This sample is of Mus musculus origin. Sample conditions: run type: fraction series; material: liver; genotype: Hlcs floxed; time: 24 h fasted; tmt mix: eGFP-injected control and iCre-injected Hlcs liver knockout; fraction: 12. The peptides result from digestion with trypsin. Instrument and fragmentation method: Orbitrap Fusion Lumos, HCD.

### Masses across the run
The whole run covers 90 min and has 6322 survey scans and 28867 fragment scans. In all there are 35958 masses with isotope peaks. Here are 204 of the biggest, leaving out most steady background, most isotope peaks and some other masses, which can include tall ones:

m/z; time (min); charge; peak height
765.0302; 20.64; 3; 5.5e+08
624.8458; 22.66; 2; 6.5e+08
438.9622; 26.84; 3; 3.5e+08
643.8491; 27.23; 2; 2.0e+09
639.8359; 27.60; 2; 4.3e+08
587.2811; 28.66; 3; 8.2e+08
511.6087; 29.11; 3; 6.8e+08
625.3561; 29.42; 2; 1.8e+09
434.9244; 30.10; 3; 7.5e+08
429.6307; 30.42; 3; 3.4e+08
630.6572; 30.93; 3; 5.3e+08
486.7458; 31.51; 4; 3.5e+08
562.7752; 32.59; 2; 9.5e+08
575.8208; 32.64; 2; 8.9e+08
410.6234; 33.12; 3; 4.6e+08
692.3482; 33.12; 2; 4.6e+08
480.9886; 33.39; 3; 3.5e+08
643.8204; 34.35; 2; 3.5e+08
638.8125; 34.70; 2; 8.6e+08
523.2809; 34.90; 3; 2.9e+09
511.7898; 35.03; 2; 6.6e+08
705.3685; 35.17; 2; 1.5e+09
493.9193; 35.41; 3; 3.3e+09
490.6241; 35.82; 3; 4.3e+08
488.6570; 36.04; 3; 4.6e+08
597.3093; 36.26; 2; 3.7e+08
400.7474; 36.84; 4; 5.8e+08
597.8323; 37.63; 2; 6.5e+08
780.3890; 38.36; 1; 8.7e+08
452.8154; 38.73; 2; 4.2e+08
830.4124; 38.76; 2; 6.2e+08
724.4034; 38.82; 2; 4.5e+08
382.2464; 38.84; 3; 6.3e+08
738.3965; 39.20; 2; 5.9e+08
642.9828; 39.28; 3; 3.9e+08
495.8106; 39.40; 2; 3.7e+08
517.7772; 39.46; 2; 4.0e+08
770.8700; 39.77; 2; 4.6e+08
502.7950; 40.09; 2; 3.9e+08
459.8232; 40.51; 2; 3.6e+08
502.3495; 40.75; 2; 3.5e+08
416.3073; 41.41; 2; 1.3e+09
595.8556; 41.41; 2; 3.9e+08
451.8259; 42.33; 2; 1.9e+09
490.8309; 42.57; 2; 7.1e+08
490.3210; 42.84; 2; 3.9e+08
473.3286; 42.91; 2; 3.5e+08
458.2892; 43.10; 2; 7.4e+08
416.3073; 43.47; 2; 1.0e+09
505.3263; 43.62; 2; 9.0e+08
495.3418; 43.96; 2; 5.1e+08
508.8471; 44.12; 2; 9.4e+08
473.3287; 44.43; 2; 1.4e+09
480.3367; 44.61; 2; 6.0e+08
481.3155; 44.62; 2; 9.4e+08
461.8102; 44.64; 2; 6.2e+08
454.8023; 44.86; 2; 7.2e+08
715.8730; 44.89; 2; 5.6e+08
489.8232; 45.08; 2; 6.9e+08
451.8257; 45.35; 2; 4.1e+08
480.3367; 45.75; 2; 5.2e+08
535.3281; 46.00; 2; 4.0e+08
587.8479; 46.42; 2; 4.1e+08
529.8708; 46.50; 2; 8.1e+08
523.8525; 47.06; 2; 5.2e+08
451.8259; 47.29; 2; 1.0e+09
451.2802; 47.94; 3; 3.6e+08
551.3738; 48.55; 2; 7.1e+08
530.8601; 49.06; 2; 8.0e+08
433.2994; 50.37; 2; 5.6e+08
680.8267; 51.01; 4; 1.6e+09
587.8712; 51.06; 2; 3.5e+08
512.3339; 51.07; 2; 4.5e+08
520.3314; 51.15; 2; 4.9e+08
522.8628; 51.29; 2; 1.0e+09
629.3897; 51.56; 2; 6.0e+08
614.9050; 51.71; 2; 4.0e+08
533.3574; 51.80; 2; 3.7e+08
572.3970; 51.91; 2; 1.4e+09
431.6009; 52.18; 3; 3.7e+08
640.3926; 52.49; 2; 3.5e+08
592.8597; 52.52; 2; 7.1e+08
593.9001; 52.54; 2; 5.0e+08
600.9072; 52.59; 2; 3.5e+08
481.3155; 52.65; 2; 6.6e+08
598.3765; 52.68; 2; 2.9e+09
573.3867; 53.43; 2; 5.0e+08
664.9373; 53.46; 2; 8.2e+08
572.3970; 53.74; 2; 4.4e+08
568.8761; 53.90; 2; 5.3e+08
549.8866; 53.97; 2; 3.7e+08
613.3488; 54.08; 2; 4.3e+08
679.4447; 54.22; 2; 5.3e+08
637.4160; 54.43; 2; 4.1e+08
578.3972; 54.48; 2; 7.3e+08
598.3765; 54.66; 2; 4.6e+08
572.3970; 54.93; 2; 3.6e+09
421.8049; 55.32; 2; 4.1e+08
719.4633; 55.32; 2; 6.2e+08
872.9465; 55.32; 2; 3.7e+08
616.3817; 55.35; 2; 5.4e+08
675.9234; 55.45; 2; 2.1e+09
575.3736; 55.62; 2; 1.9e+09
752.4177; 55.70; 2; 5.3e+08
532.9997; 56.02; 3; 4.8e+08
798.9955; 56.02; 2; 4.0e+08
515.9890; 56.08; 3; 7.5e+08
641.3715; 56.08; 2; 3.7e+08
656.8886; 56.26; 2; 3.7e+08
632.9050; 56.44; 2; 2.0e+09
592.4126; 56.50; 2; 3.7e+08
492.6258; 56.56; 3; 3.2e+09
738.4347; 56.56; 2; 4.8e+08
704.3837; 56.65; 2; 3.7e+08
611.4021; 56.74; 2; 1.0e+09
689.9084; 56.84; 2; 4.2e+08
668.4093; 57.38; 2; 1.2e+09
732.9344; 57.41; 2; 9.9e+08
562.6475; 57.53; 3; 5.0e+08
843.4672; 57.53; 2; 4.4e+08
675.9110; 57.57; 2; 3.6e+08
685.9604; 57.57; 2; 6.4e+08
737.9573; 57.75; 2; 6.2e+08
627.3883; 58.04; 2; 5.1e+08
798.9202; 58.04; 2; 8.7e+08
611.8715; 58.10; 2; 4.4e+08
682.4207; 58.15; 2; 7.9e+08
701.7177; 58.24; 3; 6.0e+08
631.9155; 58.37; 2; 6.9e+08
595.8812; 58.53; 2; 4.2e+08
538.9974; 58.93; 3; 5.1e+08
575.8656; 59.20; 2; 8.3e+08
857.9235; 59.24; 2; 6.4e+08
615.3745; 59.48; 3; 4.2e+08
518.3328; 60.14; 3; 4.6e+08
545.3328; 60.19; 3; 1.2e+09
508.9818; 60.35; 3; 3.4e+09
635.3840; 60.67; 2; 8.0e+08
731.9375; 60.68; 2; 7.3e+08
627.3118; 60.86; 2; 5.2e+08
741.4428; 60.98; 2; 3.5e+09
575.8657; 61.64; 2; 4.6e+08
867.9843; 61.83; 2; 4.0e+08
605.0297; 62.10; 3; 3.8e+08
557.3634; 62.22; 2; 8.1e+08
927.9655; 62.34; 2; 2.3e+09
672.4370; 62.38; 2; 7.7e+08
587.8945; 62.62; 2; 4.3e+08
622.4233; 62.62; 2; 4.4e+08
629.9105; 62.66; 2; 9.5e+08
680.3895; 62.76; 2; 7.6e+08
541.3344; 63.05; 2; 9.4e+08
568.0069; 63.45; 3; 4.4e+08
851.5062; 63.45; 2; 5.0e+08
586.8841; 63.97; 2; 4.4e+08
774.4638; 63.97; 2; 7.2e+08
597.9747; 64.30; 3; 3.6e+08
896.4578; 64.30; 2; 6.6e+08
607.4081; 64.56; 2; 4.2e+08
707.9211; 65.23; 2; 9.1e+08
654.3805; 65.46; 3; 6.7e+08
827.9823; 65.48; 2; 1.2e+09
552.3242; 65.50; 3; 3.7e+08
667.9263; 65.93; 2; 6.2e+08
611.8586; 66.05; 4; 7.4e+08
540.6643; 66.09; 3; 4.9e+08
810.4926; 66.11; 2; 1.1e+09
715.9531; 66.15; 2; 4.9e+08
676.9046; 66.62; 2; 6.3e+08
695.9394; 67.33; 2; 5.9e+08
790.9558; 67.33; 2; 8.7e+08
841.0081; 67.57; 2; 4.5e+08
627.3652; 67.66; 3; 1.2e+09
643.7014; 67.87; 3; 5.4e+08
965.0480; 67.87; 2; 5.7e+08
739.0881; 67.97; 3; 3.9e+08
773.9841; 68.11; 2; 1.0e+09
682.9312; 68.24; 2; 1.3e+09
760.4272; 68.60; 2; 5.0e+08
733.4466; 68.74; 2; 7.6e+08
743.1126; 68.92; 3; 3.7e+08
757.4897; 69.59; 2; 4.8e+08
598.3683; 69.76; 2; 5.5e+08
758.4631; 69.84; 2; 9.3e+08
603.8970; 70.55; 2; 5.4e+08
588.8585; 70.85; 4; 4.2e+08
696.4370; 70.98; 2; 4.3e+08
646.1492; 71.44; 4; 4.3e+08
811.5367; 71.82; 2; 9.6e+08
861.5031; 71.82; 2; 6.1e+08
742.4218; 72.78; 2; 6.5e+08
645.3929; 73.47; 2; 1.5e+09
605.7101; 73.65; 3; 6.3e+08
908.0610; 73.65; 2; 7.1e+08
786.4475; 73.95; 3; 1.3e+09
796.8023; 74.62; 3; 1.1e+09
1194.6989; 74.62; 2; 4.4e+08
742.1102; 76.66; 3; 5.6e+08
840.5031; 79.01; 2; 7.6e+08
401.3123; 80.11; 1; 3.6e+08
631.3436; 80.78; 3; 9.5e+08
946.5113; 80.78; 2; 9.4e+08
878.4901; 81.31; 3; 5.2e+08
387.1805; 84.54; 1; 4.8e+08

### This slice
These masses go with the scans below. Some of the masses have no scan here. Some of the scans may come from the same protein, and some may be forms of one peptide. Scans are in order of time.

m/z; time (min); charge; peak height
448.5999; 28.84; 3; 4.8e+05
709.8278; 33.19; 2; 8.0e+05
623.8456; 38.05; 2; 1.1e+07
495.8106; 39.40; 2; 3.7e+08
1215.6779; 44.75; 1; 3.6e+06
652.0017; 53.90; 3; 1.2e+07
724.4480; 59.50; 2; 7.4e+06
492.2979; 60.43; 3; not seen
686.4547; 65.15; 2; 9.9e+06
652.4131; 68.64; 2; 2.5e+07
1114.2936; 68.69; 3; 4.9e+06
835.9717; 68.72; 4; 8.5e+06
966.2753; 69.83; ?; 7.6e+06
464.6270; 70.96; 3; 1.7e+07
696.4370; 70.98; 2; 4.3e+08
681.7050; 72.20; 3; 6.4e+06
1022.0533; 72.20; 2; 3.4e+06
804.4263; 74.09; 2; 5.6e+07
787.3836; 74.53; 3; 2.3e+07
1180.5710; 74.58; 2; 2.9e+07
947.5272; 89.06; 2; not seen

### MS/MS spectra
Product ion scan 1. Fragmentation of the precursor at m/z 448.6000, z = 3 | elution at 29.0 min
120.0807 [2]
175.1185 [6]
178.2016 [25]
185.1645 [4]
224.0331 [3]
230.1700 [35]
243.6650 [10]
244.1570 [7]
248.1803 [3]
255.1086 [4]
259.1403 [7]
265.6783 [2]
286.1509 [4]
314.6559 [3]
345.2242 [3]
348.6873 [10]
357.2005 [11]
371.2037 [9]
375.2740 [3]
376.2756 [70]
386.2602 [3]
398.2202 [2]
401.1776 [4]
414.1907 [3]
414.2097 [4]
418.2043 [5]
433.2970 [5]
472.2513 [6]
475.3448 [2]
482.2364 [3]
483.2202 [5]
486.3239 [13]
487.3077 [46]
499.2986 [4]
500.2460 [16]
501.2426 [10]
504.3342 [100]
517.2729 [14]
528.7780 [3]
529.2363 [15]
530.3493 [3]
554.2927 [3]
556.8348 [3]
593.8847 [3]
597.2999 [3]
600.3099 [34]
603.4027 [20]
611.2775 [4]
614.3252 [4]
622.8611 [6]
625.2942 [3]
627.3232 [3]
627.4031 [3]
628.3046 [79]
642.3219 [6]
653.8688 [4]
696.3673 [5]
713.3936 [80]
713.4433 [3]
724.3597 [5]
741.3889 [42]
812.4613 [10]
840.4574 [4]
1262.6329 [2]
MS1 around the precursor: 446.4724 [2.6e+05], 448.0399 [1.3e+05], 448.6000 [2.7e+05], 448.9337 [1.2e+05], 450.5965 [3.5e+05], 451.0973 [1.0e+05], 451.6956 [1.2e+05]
Annotation:
y1 +K[TMT6plex]: 376.2756
y2 +Q: 504.3342
y3 +V: 603.4027
y8^2: 622.8611
b3 +VDR: 371.2037
b4 +E: 500.2460
b5 +Q: 628.3046
b5^2: 314.6559
b6 +L: 741.3889
b7 +V: 840.4574
y2-H2O: 486.3239
y2-NH3: 487.3077
y2-NH3^2: 244.1570
y7-NH3^2: 556.8348
b4-H2O: 482.2364
b4-NH3: 483.2202
b5-NH3: 611.2775
b6-NH3: 724.3597
a4: 472.2513
a5: 600.3099
a6: 713.3936
a7: 812.4613
int RE: 286.1509
int DRE: 401.1776
int REQ: 414.2097
int DREQ: 529.2363
tag ion: 230.1700
Ranking: {"VDREQLVQK[TMT6plex]": 0.99}

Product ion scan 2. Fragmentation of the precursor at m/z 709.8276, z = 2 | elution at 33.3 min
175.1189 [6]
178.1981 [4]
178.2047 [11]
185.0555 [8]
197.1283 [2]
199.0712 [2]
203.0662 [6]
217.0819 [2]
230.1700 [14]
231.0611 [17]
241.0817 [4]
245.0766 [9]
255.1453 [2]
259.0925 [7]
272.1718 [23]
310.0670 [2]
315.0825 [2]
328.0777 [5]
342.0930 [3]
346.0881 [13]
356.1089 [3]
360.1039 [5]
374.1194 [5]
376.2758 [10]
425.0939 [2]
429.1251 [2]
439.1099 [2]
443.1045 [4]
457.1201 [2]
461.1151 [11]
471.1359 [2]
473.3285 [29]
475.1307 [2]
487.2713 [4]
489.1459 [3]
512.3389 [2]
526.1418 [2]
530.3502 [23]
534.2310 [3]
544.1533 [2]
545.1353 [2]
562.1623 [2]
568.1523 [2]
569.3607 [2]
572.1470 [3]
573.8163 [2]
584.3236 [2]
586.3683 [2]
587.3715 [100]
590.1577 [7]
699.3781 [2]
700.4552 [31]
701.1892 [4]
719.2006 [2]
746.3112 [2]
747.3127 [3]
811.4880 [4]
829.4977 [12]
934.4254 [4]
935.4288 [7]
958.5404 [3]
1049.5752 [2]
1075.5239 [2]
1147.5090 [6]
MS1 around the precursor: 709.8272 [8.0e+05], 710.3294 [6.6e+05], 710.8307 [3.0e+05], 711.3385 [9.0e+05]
Annotation:
y1 +K[TMT6plex]: 376.2758
y2 +P: 473.3285
y3 +G: 530.3502
y4 +G: 587.3715
y5 +I: 700.4552
y6 +E: 829.4977
y7 +E: 958.5404
b2 +DD: 231.0611
b3 +D: 346.0881
b4 +D: 461.1151
b5 +E: 590.1577
b6 +E: 719.2006
y3-H2O: 512.3389
y4-H2O: 569.3607
y6-H2O: 811.4880
b3-H2O: 328.0777
b4-H2O: 443.1045
b5-H2O: 572.1470
b6-H2O: 701.1892
a2: 203.0662
a5: 562.1623
int DE-CO: 217.0819
int EE-H2O: 241.0817
int DE: 245.0766
int EE: 259.0925
int DDE-H2O: 342.0930
int DEE-H2O: 356.1089
int DDE: 360.1039
int DEE: 374.1194
int DDDE: 475.1307
int DDEE: 489.1459
tag ion: 230.1700
Ranking: {"DDDDEEIGGPK[TMT6plex]": 0.99}

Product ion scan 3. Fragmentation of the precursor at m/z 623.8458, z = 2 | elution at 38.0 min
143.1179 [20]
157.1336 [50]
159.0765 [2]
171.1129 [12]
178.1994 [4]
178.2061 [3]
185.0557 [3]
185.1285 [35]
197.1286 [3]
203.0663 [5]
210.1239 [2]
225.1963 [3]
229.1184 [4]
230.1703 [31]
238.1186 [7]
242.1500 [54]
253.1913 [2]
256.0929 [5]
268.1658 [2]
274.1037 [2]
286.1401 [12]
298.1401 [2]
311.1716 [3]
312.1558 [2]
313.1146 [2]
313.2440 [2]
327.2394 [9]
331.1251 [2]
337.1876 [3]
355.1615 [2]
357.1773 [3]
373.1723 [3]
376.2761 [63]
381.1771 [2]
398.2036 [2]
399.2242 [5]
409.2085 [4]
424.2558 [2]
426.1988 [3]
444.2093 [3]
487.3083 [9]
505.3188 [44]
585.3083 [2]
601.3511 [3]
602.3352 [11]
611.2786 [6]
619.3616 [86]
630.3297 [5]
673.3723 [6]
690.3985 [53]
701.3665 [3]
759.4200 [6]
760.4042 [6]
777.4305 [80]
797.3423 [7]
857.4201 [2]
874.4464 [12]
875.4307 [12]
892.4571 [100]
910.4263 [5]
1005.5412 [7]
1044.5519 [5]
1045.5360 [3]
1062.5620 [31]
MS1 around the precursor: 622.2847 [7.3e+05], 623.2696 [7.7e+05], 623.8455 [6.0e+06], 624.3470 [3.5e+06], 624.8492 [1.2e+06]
Annotation:
y1 +K[TMT6plex]: 376.2761
y2 +E: 505.3188
y3 +N: 619.3616
y4 +A: 690.3985
y5 +S: 777.4305
y6 +D: 892.4571
y7 +L: 1005.5412
y8 +G: 1062.5620
b2 +AL: 185.1285
b3 +G: 242.1500
y2-H2O: 487.3083
y3-H2O: 601.3511
y3-NH3: 602.3352
y4-NH3: 673.3723
y5-H2O: 759.4200
y5-NH3: 760.4042
y6-H2O: 874.4464
y6-NH3: 875.4307
y8-H2O: 1044.5519
y8-NH3: 1045.5360
a2: 157.1336
int LG-CO: 143.1179
int SA: 159.0765
int LG: 171.1129
int DS-H2O: 185.0557
int DS: 203.0663
int LD: 229.1184
int DSA-H2O: 256.0929
int DSA: 274.1037
int GLD: 286.1401
int GLDS: 373.1723
int LGLD: 399.2242
tag ion: 230.1703
Ranking: {"ALGLDSANEK[TMT6plex]": 0.99}

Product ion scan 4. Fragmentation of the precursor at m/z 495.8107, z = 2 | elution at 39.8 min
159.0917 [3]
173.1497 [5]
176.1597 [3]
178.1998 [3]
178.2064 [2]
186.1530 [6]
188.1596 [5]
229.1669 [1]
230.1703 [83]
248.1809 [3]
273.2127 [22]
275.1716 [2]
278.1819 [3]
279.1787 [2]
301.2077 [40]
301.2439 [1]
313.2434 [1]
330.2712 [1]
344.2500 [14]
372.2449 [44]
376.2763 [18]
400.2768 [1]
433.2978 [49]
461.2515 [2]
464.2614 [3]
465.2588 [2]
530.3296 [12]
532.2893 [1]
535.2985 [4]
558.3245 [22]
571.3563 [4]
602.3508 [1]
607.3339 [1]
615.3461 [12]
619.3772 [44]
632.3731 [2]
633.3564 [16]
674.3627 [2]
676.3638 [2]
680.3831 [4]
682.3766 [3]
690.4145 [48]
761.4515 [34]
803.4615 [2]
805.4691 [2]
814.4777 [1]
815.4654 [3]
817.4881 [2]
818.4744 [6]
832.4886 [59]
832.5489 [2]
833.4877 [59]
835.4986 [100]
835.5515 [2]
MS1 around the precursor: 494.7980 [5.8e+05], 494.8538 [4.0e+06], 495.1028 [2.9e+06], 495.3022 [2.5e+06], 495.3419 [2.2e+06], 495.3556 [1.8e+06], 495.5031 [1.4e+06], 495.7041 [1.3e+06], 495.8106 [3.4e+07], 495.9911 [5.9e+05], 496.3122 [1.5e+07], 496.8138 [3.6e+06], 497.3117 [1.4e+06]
Annotation: no assignments
Ranking: unassigned

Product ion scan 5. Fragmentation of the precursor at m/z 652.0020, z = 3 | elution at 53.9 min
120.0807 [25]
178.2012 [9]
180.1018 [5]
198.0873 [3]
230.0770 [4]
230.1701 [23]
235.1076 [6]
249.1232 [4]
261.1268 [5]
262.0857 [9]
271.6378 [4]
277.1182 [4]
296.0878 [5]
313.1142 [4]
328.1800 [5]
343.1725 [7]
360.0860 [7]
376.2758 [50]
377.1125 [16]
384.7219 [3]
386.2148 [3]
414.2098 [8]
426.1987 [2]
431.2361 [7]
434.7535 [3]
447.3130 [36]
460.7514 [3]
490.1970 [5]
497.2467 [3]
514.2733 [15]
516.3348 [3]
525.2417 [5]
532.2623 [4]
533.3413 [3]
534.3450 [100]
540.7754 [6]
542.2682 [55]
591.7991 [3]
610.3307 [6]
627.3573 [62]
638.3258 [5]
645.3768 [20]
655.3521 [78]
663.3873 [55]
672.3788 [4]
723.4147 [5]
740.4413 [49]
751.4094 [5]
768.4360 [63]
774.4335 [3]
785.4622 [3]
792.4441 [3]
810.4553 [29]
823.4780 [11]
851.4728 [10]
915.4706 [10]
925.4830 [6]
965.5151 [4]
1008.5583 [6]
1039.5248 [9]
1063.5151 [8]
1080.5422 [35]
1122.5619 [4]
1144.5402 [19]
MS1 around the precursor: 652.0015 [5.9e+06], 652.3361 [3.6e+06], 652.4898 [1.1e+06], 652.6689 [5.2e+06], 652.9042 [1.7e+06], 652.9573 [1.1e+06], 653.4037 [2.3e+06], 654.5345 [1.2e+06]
Annotation:
y1 +K[TMT6plex]: 376.2758
y2 +A: 447.3130
y3 +S: 534.3450
y4 +E: 663.3873
y5 +F: 810.4553
y6 +D: 925.4830
y7 +N: 1039.5248
b3 +RGE: 343.1725
b4 +A: 414.2098
b5 +Q: 542.2682
b5^2: 271.6378
b6 +L: 655.3521
b6^2: 328.1800
b7 +L: 768.4360
b7^2: 384.7219
b8 +M[Oxidation]: 915.4706
b10 +ND: 1144.5402
y3-H2O: 516.3348
y4-H2O: 645.3768
y5-H2O: 792.4441
y8-CH4SO: 1122.5619
b5-NH3: 525.2417
b6-NH3: 638.3258
b7-NH3: 751.4094
b8-CH4SO: 851.4728
b9-CH4SO: 965.5151
b10-CH4SO: 1080.5422
a4: 386.2148
a5: 514.2733
a6: 627.3573
a7: 740.4413
int ND: 230.0770
int FE-CO: 249.1232
int LM[Oxidation]: 261.1268
int M[Oxidation]N: 262.0857
int FE: 277.1182
int M[Oxidation]ND: 377.1125
int LM[Oxidation]ND: 490.1970
imm F: 120.0807
tag ion: 230.1701
Ranking: {"RGEAQLLM[Oxidation]NDFESAK[TMT6plex]": 0.99}

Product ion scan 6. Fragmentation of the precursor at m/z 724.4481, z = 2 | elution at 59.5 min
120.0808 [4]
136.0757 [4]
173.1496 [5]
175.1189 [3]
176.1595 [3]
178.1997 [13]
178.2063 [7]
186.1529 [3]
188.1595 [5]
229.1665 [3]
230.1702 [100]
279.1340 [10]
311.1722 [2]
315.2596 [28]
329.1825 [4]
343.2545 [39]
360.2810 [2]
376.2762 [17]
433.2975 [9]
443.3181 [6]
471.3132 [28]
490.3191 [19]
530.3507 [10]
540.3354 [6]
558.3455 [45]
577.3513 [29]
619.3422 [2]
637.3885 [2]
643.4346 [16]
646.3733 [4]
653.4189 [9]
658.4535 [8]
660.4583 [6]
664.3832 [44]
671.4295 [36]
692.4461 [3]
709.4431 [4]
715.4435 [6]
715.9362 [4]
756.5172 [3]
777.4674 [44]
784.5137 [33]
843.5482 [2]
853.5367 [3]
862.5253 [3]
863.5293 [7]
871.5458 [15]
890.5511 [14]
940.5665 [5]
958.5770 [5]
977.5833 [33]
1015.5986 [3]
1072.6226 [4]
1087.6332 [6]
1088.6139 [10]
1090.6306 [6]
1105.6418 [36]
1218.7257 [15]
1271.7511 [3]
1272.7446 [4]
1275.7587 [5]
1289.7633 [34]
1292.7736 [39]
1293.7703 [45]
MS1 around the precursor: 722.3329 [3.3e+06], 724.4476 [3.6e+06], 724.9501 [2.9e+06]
Annotation:
y1 +K[TMT6plex]: 376.2762
y2 +G: 433.2975
y3 +G: 490.3191
y4 +S: 577.3513
y5 +S: 664.3832
y6 +L: 777.4674
y7 +I: 890.5511
y8 +S: 977.5833
y9 +Q: 1105.6418
b1 +[TMT6plex]-I: 343.2545
b2 +Q: 471.3132
b3 +S: 558.3455
b4 +I: 671.4295
b5 +L: 784.5137
b6 +S: 871.5458
b7 +S: 958.5770
b8 +G: 1015.5986
b9 +G: 1072.6226
y5-H2O: 646.3733
y9-H2O: 1087.6332
y9-NH3: 1088.6139
b3-H2O: 540.3354
b4-H2O: 653.4189
b6-H2O: 853.5367
b7-H2O: 940.5665
a1: 315.2596
a2: 443.3181
a3: 530.3507
a4: 643.4346
a5: 756.5172
a6: 843.5482
p-H2O^2: 715.4435
p-NH3^2: 715.9362
int QSI-H2O: 311.1722
int QSI: 329.1825
tag ion: 230.1702
Ranking: {"[TMT6plex]-IQSILSSGGK[TMT6plex]": 0.99}

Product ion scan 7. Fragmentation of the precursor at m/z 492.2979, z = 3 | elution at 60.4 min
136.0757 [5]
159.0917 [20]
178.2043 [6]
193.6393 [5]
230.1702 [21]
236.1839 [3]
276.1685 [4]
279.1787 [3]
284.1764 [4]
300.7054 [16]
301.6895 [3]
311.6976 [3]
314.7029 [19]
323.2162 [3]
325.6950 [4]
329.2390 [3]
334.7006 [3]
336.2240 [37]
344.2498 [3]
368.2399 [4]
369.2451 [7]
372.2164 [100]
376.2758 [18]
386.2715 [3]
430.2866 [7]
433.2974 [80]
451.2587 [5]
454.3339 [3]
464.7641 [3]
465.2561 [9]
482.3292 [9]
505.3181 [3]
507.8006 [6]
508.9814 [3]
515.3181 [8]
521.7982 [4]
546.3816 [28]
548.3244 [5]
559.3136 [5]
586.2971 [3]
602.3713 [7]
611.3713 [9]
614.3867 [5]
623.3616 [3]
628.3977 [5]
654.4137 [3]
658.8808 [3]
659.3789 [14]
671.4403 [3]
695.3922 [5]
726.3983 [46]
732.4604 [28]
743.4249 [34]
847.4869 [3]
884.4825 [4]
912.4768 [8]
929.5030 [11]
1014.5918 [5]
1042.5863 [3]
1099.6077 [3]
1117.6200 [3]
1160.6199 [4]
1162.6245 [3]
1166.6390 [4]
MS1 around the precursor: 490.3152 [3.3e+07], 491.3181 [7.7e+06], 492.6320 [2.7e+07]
Annotation:
y1 +K[TMT6plex]: 376.2758
y2 +G: 433.2974
y3 +L: 546.3816
y4 +W: 732.4604
y5 +D: 847.4869
b1 +[TMT6plex]-R: 386.2715
b1^2: 193.6393
b3 +LE: 628.3977
b3^2: 314.7029
b4 +D: 743.4249
b4^2: 372.2164
b5 +W: 929.5030
b5^2: 465.2561
b6 +L: 1042.5863
b6^2: 521.7982
b7 +G: 1099.6077
b2-NH3: 482.3292
b3-NH3: 611.3713
b4-NH3: 726.3983
b5-NH3: 912.4768
a6: 1014.5918
imm W: 159.0917
tag ion: 230.1702
Ranking: {"[TMT6plex]-RLEDWLGK[TMT6plex]": 0.99}

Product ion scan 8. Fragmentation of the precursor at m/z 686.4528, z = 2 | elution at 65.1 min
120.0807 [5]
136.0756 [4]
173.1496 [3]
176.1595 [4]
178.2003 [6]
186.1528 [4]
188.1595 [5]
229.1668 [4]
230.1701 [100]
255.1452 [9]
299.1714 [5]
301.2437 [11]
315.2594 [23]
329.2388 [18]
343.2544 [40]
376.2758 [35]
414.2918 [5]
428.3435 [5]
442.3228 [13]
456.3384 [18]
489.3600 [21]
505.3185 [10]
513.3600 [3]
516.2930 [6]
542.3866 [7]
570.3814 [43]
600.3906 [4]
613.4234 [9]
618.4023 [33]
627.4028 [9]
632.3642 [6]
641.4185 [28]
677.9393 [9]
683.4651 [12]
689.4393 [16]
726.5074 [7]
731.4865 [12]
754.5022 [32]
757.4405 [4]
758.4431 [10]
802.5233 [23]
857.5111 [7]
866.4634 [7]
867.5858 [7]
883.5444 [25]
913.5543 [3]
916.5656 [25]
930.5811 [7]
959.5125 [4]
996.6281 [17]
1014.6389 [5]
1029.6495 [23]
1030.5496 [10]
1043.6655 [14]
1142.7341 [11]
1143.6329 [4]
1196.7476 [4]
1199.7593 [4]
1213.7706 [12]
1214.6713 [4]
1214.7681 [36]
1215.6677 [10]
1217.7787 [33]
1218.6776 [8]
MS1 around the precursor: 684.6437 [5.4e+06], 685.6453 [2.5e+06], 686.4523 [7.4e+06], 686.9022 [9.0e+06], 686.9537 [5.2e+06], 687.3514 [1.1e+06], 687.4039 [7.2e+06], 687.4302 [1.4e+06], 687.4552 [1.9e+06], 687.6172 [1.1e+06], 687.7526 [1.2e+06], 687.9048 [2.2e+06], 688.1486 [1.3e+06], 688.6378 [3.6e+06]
Annotation:
y1 +K[TMT6plex]: 376.2758
y2 +L: 489.3600
y3 +E: 618.4023
y4 +I: 731.4865
y5 +A: 802.5233
y6 +N: 916.5656
y7 +I: 1029.6495
b1 +[TMT6plex]-L: 343.2544
b2 +I: 456.3384
b3 +N: 570.3814
b4 +A: 641.4185
b5 +I: 754.5022
b6 +E: 883.5444
b7 +L: 996.6281
y3-H2O: 600.3906
a1: 315.2594
a2: 428.3435
a3: 542.3866
a4: 613.4234
a5: 726.5074
p-NH3^2: 677.9393
int INA: 299.1714
tag ion: 230.1701
Ranking: {"[TMT6plex]-LINAIELK[TMT6plex]": 0.95}

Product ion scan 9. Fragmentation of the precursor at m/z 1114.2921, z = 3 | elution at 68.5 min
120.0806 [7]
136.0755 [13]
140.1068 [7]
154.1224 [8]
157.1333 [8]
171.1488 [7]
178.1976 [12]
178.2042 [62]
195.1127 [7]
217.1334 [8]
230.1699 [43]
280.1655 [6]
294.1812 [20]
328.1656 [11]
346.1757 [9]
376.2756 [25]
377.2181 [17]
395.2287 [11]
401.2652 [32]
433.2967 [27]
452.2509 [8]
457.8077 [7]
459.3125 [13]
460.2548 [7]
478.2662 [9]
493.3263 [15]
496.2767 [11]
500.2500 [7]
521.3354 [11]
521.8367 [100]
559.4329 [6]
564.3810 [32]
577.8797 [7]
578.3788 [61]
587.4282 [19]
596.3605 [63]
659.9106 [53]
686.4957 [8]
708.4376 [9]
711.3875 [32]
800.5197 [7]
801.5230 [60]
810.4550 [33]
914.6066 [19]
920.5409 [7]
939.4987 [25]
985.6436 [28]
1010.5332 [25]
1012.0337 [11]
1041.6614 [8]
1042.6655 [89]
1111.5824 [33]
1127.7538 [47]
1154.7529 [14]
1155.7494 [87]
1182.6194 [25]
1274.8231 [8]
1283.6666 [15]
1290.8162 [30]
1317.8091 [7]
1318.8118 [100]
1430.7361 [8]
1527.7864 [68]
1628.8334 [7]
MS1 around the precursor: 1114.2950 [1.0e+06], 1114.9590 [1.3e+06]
Annotation:
y1 +K[TMT6plex]: 376.2756
y2 +G: 433.2967
y3 +Y: 596.3605
y4 +D: 711.3875
y5 +V: 810.4550
y6 +E: 939.4987
y7 +A: 1010.5332
y8 +T: 1111.5824
y9 +A: 1182.6194
y10 +T: 1283.6666
y11 +F: 1430.7361
y12 +P: 1527.7864
y13 +T: 1628.8334
y17^2: 1012.0337
b1 +[TMT6plex]-K[TMT6plex]: 587.4282
b2 +V: 686.4957
b3 +D: 801.5230
b3^2: 401.2652
b4 +I: 914.6066
b4^2: 457.8077
b5 +A: 985.6436
b5^2: 493.3263
b6 +G: 1042.6655
b6^2: 521.8367
b7 +I: 1155.7494
b7^2: 578.3788
b8 +Y: 1318.8118
b8^2: 659.9106
b9^2 +P: 708.4376
a1: 559.4329
a7: 1127.7538
a8: 1290.8162
int PP: 195.1127
int PPV: 294.1812
int TPF-H2O: 328.1656
int TPF: 346.1757
int PPVT: 395.2287
int PPVTT: 496.2767
imm F: 120.0806
imm Y: 136.0755
tag ion: 230.1699
Ranking: {"[TMT6plex]-K[TMT6plex]VDIAGIYPPVTTPFTATAEVDYGK[TMT6plex]": 0.99}

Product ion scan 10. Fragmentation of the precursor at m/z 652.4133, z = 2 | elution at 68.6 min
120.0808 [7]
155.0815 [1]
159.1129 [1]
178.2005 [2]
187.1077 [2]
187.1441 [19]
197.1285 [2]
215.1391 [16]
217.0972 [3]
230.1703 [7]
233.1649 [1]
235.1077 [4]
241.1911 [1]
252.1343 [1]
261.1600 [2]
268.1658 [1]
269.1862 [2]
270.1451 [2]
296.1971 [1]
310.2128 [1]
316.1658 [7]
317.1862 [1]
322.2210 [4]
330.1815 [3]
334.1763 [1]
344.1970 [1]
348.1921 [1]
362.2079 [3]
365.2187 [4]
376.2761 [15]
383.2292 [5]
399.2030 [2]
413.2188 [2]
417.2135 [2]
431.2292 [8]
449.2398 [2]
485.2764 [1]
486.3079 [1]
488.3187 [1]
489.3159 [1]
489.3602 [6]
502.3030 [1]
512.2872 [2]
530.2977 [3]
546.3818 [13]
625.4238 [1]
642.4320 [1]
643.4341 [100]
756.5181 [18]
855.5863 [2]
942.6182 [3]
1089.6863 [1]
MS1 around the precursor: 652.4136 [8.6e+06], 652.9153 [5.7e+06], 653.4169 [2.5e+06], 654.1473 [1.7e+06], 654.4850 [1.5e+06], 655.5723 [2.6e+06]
Annotation:
y1 +K[TMT6plex]: 376.2761
y2 +L: 489.3602
y3 +G: 546.3818
y4 +P: 643.4341
y5 +L: 756.5181
y6 +V: 855.5863
y7 +S: 942.6182
y8 +F: 1089.6863
b2 +TL: 215.1391
b3 +F: 362.2079
b4 +S: 449.2398
y4-H2O: 625.4238
b2-H2O: 197.1285
b3-H2O: 344.1970
b4-H2O: 431.2292
b5-H2O: 530.2977
a2: 187.1441
int PG: 155.0815
int SV-CO: 159.1129
int SV: 187.1077
int FS-H2O: 217.0972
int LF-CO: 233.1649
int FS: 235.1077
int LF: 261.1600
int LPG: 268.1658
int VLP: 310.2128
int FSV-H2O: 316.1658
int LFS-H2O: 330.1815
int FSV: 334.1763
int LFS: 348.1921
imm F: 120.0808
tag ion: 230.1703
Ranking: {"TLFSVLPGLK[TMT6plex]": 0.99}

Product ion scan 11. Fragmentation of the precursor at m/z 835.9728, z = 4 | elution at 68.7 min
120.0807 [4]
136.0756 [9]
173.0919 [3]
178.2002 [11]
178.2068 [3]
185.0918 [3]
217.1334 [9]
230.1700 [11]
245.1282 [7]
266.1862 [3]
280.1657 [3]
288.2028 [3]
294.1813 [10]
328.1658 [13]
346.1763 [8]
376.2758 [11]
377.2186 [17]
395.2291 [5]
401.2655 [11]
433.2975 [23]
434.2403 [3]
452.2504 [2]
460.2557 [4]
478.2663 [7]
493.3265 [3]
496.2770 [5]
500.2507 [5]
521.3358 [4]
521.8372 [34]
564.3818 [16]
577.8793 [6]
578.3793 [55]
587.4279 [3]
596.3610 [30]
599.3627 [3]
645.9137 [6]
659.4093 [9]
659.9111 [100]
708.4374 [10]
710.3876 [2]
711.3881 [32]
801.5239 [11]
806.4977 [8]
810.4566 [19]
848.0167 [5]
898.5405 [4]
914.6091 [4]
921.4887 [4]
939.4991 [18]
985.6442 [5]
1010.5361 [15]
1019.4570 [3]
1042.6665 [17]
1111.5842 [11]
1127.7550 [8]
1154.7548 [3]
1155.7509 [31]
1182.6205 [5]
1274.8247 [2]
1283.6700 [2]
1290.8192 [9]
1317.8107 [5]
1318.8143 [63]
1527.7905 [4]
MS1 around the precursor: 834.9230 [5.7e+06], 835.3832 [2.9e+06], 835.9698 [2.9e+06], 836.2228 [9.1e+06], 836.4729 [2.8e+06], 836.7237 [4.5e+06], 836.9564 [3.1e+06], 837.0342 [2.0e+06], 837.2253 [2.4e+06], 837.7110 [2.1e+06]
Same neutral mass as scan 9, in a different charge state and at about the same time. Recurring here: that scan's y4, y5, y6, y7, y8, y9, y10 and y12.
Annotation:
y1 +K[TMT6plex]: 376.2758
y2 +G: 433.2975
y3 +Y: 596.3610
y4 +D: 711.3881
y5 +V: 810.4566
y6 +E: 939.4991
y7 +A: 1010.5361
y8 +T: 1111.5842
y9 +A: 1182.6205
y10 +T: 1283.6700
y12 +PF: 1527.7905
b1 +[TMT6plex]-K[TMT6plex]: 587.4279
b3 +VD: 801.5239
b3^2: 401.2655
b4 +I: 914.6091
b5 +A: 985.6442
b5^2: 493.3265
b6 +G: 1042.6665
b6^2: 521.8372
b7 +I: 1155.7509
b7^2: 578.3793
b8 +Y: 1318.8143
b8^2: 659.9111
b9^2 +P: 708.4374
b11^2 +PV: 806.4977
y6-H2O: 921.4887
b12-H2O^2: 848.0167
b13-H2O^2: 898.5405
a7: 1127.7550
a8: 1290.8192
int TA: 173.0919
int PF-CO: 217.1334
int PF: 245.1282
int PPV: 294.1813
int TPF-H2O: 328.1658
int TPF: 346.1763
int PPVT: 395.2291
int PPVTT: 496.2770
imm F: 120.0807
imm Y: 136.0756
tag ion: 230.1700
Ranking: {"[TMT6plex]-K[TMT6plex]VDIAGIYPPVTTPFTATAEVDYGK[TMT6plex]": 0.99}

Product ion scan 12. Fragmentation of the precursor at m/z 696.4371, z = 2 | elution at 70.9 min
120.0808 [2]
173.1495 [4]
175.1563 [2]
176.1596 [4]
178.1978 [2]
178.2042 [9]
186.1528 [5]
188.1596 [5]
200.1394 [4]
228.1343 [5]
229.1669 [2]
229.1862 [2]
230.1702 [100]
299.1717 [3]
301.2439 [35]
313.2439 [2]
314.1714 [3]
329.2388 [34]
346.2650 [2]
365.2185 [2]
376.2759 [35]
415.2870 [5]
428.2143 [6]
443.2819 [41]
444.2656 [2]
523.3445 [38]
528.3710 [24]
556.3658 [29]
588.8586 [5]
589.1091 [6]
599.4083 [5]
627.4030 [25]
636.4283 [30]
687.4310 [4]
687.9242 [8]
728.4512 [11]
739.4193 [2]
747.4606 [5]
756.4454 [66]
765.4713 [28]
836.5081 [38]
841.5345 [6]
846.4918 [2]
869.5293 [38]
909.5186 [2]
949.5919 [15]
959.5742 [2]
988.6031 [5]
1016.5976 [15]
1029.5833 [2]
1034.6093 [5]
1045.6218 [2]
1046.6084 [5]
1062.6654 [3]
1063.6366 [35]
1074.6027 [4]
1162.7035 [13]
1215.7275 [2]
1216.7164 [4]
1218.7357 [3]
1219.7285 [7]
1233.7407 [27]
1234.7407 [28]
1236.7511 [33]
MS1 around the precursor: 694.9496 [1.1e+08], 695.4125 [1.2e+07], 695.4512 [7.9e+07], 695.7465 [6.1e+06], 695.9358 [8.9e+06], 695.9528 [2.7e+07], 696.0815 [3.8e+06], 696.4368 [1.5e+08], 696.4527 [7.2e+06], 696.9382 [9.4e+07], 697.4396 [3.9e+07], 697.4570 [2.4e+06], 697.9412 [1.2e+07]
Annotation:
y1 +K[TMT6plex]: 376.2759
y2 +F: 523.3445
y3 +L: 636.4283
y4 +E: 765.4713
y5 +A: 836.5081
y6 +L: 949.5919
y7 +N: 1063.6366
b1 +[TMT6plex]-V: 329.2388
b2 +N: 443.2819
b3 +L: 556.3658
b4 +A: 627.4030
b5 +E: 756.4454
b6 +L: 869.5293
b7 +F: 1016.5976
y4-H2O: 747.4606
y7-H2O: 1045.6218
y7-NH3: 1046.6084
b5-NH3: 739.4193
a1: 301.2439
a2: 415.2870
a3: 528.3710
a4: 599.4083
a5: 728.4512
a6: 841.5345
a7: 988.6031
p-H2O^2: 687.4310
p-NH3^2: 687.9242
int NL-CO: 200.1394
int NL: 228.1343
int NLA: 299.1717
int LAE: 314.1714
int NLAE: 428.2143
imm F: 120.0808
tag ion: 230.1702
Ranking: {"[TMT6plex]-VNLAELFK[TMT6plex]": 0.99}

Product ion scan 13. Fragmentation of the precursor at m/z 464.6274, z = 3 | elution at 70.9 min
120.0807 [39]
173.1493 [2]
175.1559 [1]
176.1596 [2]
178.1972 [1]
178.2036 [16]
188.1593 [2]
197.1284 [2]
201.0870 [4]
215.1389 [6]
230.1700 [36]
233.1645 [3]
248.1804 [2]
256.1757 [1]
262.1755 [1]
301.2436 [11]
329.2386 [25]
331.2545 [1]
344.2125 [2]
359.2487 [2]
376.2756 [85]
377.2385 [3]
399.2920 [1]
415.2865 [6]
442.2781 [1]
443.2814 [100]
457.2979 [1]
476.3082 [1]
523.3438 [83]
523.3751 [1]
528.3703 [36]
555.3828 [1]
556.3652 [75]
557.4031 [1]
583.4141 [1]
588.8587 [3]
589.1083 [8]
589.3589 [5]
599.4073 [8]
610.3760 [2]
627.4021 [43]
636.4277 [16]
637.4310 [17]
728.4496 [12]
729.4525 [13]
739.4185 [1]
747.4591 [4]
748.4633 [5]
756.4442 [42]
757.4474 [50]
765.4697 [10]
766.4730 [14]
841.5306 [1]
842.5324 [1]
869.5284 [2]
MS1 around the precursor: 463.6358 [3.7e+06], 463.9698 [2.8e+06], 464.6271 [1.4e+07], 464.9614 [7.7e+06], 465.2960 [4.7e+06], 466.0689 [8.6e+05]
The same neutral mass as scan 12, in a different charge state and at about the same time. Recurring here: scan 12's b3, b4, b5, b6, y1, y2, y3 and y4.
Annotation:
y1 +K[TMT6plex]: 376.2756
y2 +F: 523.3438
y2^2: 262.1755
y3 +L: 636.4277
y4 +E: 765.4697
b1 +[TMT6plex]-V: 329.2386
b2 +N: 443.2814
b3 +L: 556.3652
b4 +A: 627.4021
b5 +E: 756.4442
b6 +L: 869.5284
y1-NH3: 359.2487
y4-H2O: 747.4591
b4-NH3: 610.3760
b5-NH3: 739.4185
a1: 301.2436
a2: 415.2865
a3: 528.3703
a4: 599.4073
a5: 728.4496
a6: 841.5306
int AE: 201.0870
imm F: 120.0807
tag ion: 230.1700
Ranking: {"[TMT6plex]-VNLAELFK[TMT6plex]": 0.99}

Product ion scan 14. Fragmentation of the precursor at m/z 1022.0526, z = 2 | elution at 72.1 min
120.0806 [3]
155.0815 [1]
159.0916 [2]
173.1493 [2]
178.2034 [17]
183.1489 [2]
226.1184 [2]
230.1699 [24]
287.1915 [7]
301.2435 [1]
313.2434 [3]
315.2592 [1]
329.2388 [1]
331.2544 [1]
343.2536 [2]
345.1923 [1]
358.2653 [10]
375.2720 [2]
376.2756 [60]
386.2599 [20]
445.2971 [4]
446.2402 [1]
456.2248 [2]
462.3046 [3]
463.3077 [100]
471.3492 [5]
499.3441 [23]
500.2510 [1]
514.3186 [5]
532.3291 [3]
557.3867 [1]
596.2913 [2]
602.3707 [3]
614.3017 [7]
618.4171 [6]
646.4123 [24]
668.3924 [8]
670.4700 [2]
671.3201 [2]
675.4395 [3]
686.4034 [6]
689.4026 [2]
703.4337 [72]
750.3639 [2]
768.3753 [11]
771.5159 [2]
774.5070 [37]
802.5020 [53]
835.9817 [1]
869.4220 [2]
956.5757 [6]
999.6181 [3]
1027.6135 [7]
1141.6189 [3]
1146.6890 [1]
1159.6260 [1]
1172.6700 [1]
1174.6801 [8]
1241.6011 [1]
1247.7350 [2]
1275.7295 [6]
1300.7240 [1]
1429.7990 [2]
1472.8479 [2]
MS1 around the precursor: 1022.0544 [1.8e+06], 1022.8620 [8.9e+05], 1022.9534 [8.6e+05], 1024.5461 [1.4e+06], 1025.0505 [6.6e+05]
Annotation:
y1 +K[TMT6plex]: 376.2756
y2 +S: 463.3077
y3 +C[Trioxidation]: 614.3017
y4 +G: 671.3201
y5 +P: 768.3753
y6 +T: 869.4220
y10: 1241.6011
b1 +[TMT6plex]-G: 287.1915
b2 +V: 386.2599
b3 +L: 499.3441
b4 +F: 646.4123
b5 +G: 703.4337
b6 +V: 802.5020
b8 +PG: 956.5757
b9 +A: 1027.6135
b10 +F: 1174.6801
b11 +T: 1275.7295
b13 +PG: 1429.7990
y2-H2O: 445.2971
y3-H2O: 596.2913
y5-H2O: 750.3639
a2: 358.2653
a3: 471.3492
a4: 618.4171
a5: 675.4395
a6: 774.5070
a9: 999.6181
a10: 1146.6890
a11: 1247.7350
int PG: 155.0815
int PGA: 226.1184
imm F: 120.0806
tag ion: 230.1699
Ranking: {"[TMT6plex]-GVLFGVPGAFTPGC[Trioxidation]SK[TMT6plex]": 0.90}

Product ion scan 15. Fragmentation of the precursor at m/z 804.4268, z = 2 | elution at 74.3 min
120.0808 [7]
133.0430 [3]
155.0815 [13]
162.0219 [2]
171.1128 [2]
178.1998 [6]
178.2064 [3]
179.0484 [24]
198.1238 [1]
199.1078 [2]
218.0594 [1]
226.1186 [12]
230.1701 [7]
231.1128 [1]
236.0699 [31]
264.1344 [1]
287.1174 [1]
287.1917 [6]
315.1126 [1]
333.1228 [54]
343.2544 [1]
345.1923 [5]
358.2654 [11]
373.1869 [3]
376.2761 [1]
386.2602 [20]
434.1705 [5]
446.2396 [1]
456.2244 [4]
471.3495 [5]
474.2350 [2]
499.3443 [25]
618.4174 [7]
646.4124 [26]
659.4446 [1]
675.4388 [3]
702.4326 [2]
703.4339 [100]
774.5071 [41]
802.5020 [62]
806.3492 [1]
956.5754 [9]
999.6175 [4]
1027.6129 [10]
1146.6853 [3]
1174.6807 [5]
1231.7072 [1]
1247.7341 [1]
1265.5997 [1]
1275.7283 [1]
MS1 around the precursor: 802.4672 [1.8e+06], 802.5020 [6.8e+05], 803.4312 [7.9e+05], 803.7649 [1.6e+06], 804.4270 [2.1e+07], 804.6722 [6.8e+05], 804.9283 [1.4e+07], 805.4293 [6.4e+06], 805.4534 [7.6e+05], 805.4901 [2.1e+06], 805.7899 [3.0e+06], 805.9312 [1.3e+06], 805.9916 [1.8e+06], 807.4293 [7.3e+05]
Relative to scan 14, this peptide measures about 435.25 Da lighter. Shared peaks include scan 14's b3, b4, b5, b6, b8, b9, b10 and b11. Moved by the same mass: that scan's y3 to 179.0484 (y1 here), y4 to 236.0699 (y2 here), y5 to 333.1228 (y3 here), y6 to 434.1705 (y4 here), y10 to 806.3492 (y8 here).
Annotation:
y1 +C[Carbamidomethyl]: 179.0484
y2 +G: 236.0699
y3 +P: 333.1228
y4 +T: 434.1705
y8: 806.3492
b1 +[TMT6plex]-G: 287.1917
b2 +V: 386.2602
b3 +L: 499.3443
b4 +F: 646.4124
b5 +G: 703.4339
b6 +V: 802.5020
b8 +PG: 956.5754
b9 +A: 1027.6129
b10 +F: 1174.6807
b11 +T: 1275.7283
y2-H2O: 218.0594
y3-H2O: 315.1126
a2: 358.2654
a3: 471.3495
a4: 618.4174
a5: 675.4388
a6: 774.5071
a9: 999.6175
a10: 1146.6853
a11: 1247.7341
int PG: 155.0815
int TP-CO: 171.1128
int TP: 199.1078
int PGA: 226.1186
int PGAF: 373.1869
int PGAFT: 474.2350
imm F: 120.0808
imm C(cam): 133.0430
tag ion: 230.1701
Ranking: {"[TMT6plex]-GVLFGVPGAFTPGC[Carbamidomethyl]": 0.99}

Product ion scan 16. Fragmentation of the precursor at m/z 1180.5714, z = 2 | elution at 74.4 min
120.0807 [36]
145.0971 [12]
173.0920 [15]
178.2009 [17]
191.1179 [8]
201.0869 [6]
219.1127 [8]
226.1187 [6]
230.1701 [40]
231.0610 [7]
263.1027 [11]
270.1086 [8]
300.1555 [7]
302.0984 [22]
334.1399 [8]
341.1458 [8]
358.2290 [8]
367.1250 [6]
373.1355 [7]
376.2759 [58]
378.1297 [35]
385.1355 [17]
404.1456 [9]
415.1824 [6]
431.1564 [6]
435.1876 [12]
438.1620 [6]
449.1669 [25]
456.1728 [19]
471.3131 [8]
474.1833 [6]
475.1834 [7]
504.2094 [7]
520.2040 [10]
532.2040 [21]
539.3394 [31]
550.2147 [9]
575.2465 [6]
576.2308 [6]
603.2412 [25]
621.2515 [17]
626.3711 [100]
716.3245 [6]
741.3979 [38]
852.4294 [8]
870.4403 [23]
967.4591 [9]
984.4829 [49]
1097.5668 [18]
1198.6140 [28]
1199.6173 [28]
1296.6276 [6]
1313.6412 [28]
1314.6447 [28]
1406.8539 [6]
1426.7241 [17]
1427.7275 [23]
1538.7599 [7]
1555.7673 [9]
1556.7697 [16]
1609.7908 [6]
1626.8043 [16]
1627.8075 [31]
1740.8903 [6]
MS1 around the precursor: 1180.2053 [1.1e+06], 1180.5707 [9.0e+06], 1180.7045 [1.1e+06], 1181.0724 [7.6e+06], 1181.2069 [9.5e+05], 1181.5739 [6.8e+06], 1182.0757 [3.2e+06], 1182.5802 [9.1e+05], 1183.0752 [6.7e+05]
Annotation:
y1 +K[TMT6plex]: 376.2759
y2 +Y: 539.3394
y3 +S: 626.3711
y4 +D: 741.3979
y5 +E: 870.4403
y6 +N: 984.4829
y7 +L: 1097.5668
y8 +T: 1198.6140
y9 +D: 1313.6412
y10 +L: 1426.7241
y11 +E: 1555.7673
y12 +A: 1626.8043
b2 +TA: 173.0920
b4 +FD: 435.1876
b5 +D: 550.2147
b6 +A: 621.2515
y5-H2O: 852.4294
y6-NH3: 967.4591
y12-NH3: 1609.7908
b5-H2O: 532.2040
b6-H2O: 603.2412
b7-H2O: 716.3245
a2: 145.0971
int AF-CO: 191.1179
int AE: 201.0869
int AF: 219.1127
int DD: 231.0610
int FD: 263.1027
int DAI: 300.1555
int DDA: 302.0984
int AFD: 334.1399
int FDD: 378.1297
int DDAI: 415.1824
int AFDD: 449.1669
imm F: 120.0807
tag ion: 230.1701
y8 M+1: 1199.6173
y9 M+1: 1314.6447
y10 M+1: 1427.7275
y11 M+1: 1556.7697
y12 M+1: 1627.8075
Ranking: {"TAFDDAIAELDTLNEDSYK[TMT6plex]": 0.99}

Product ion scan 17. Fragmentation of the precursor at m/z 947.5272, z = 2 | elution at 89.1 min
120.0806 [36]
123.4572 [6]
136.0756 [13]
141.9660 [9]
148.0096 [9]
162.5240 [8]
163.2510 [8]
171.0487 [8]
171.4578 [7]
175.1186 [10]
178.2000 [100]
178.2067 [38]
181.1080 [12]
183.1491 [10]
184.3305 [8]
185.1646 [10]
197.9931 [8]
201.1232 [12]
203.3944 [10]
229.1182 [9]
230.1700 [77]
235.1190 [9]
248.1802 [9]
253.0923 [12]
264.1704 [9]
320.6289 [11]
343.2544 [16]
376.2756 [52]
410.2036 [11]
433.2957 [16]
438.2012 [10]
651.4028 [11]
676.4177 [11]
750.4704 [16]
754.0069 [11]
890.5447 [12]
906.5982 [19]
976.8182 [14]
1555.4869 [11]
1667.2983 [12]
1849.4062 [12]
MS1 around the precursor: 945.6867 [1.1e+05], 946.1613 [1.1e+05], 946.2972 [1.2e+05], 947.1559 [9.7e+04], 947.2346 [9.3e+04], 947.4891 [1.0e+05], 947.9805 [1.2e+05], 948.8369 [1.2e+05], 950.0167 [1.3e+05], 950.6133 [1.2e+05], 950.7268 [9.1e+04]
Annotation: no assignments
Ranking: unidentified

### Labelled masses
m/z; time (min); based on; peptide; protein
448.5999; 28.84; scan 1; VDREQLVQK[TMT6plex]; Ywhag
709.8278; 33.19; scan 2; DDDDEEIGGPK[TMT6plex]; Naa15
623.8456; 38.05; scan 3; ALGLDSANEK[TMT6plex]; Fkbp5
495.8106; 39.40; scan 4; unlabelled; -
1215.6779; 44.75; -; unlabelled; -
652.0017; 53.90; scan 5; RGEAQLLM[Oxidation]NDFESAK[TMT6plex]; Fkbp5
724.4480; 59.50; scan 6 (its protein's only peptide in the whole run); [TMT6plex]-IQSILSSGGK[TMT6plex]; Gm2a (rests on one peptide)
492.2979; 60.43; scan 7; [TMT6plex]-RLEDWLGK[TMT6plex]; Mars1
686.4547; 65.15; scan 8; [TMT6plex]-LINAIELK[TMT6plex]; Mars1
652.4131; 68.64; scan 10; TLFSVLPGLK[TMT6plex]; Itih4
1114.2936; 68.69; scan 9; [TMT6plex]-K[TMT6plex]VDIAGIYPPVTTPFTATAEVDYGK[TMT6plex]; Hoga1
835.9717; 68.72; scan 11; [TMT6plex]-K[TMT6plex]VDIAGIYPPVTTPFTATAEVDYGK[TMT6plex]; Hoga1
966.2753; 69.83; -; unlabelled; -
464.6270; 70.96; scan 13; [TMT6plex]-VNLAELFK[TMT6plex]; Prdx5
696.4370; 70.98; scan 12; [TMT6plex]-VNLAELFK[TMT6plex]; Prdx5
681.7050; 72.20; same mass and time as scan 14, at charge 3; [TMT6plex]-GVLFGVPGAFTPGC[Trioxidation]SK[TMT6plex]; Prdx5
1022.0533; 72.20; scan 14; [TMT6plex]-GVLFGVPGAFTPGC[Trioxidation]SK[TMT6plex]; Prdx5
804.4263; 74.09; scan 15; [TMT6plex]-GVLFGVPGAFTPGC[Carbamidomethyl]; Prdx5
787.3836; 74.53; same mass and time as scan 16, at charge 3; TAFDDAIAELDTLNEDSYK[TMT6plex]; Ywhag
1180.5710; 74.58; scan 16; TAFDDAIAELDTLNEDSYK[TMT6plex]; Ywhag
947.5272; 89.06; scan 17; unlabelled; -

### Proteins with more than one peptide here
- Scans 1 and 16: 2 peptides of 14-3-3 protein gamma (Ywhag, P61982). These scans cover residues 2-10 and 199-217 of its 247 residues.
- Scans 3 and 5: 2 peptides of Peptidyl-prolyl cis-trans isomerase FKBP5 (Fkbp5, Q64378). These scans cover residues 343-352 and 357-371 of its 456 residues.
- Scans 7 and 8: 2 peptides of Methionine--tRNA ligase, cytoplasmic (Mars1, Q68FL6). These scans cover residues 426-433 and 462-469 of its 902 residues.
- Scans 12, 13, 14 and 15: 3 peptides of Peroxiredoxin-5, mitochondrial (Prdx5, P99029). These scans cover residues 72-79 and 83-98 of its 210 residues.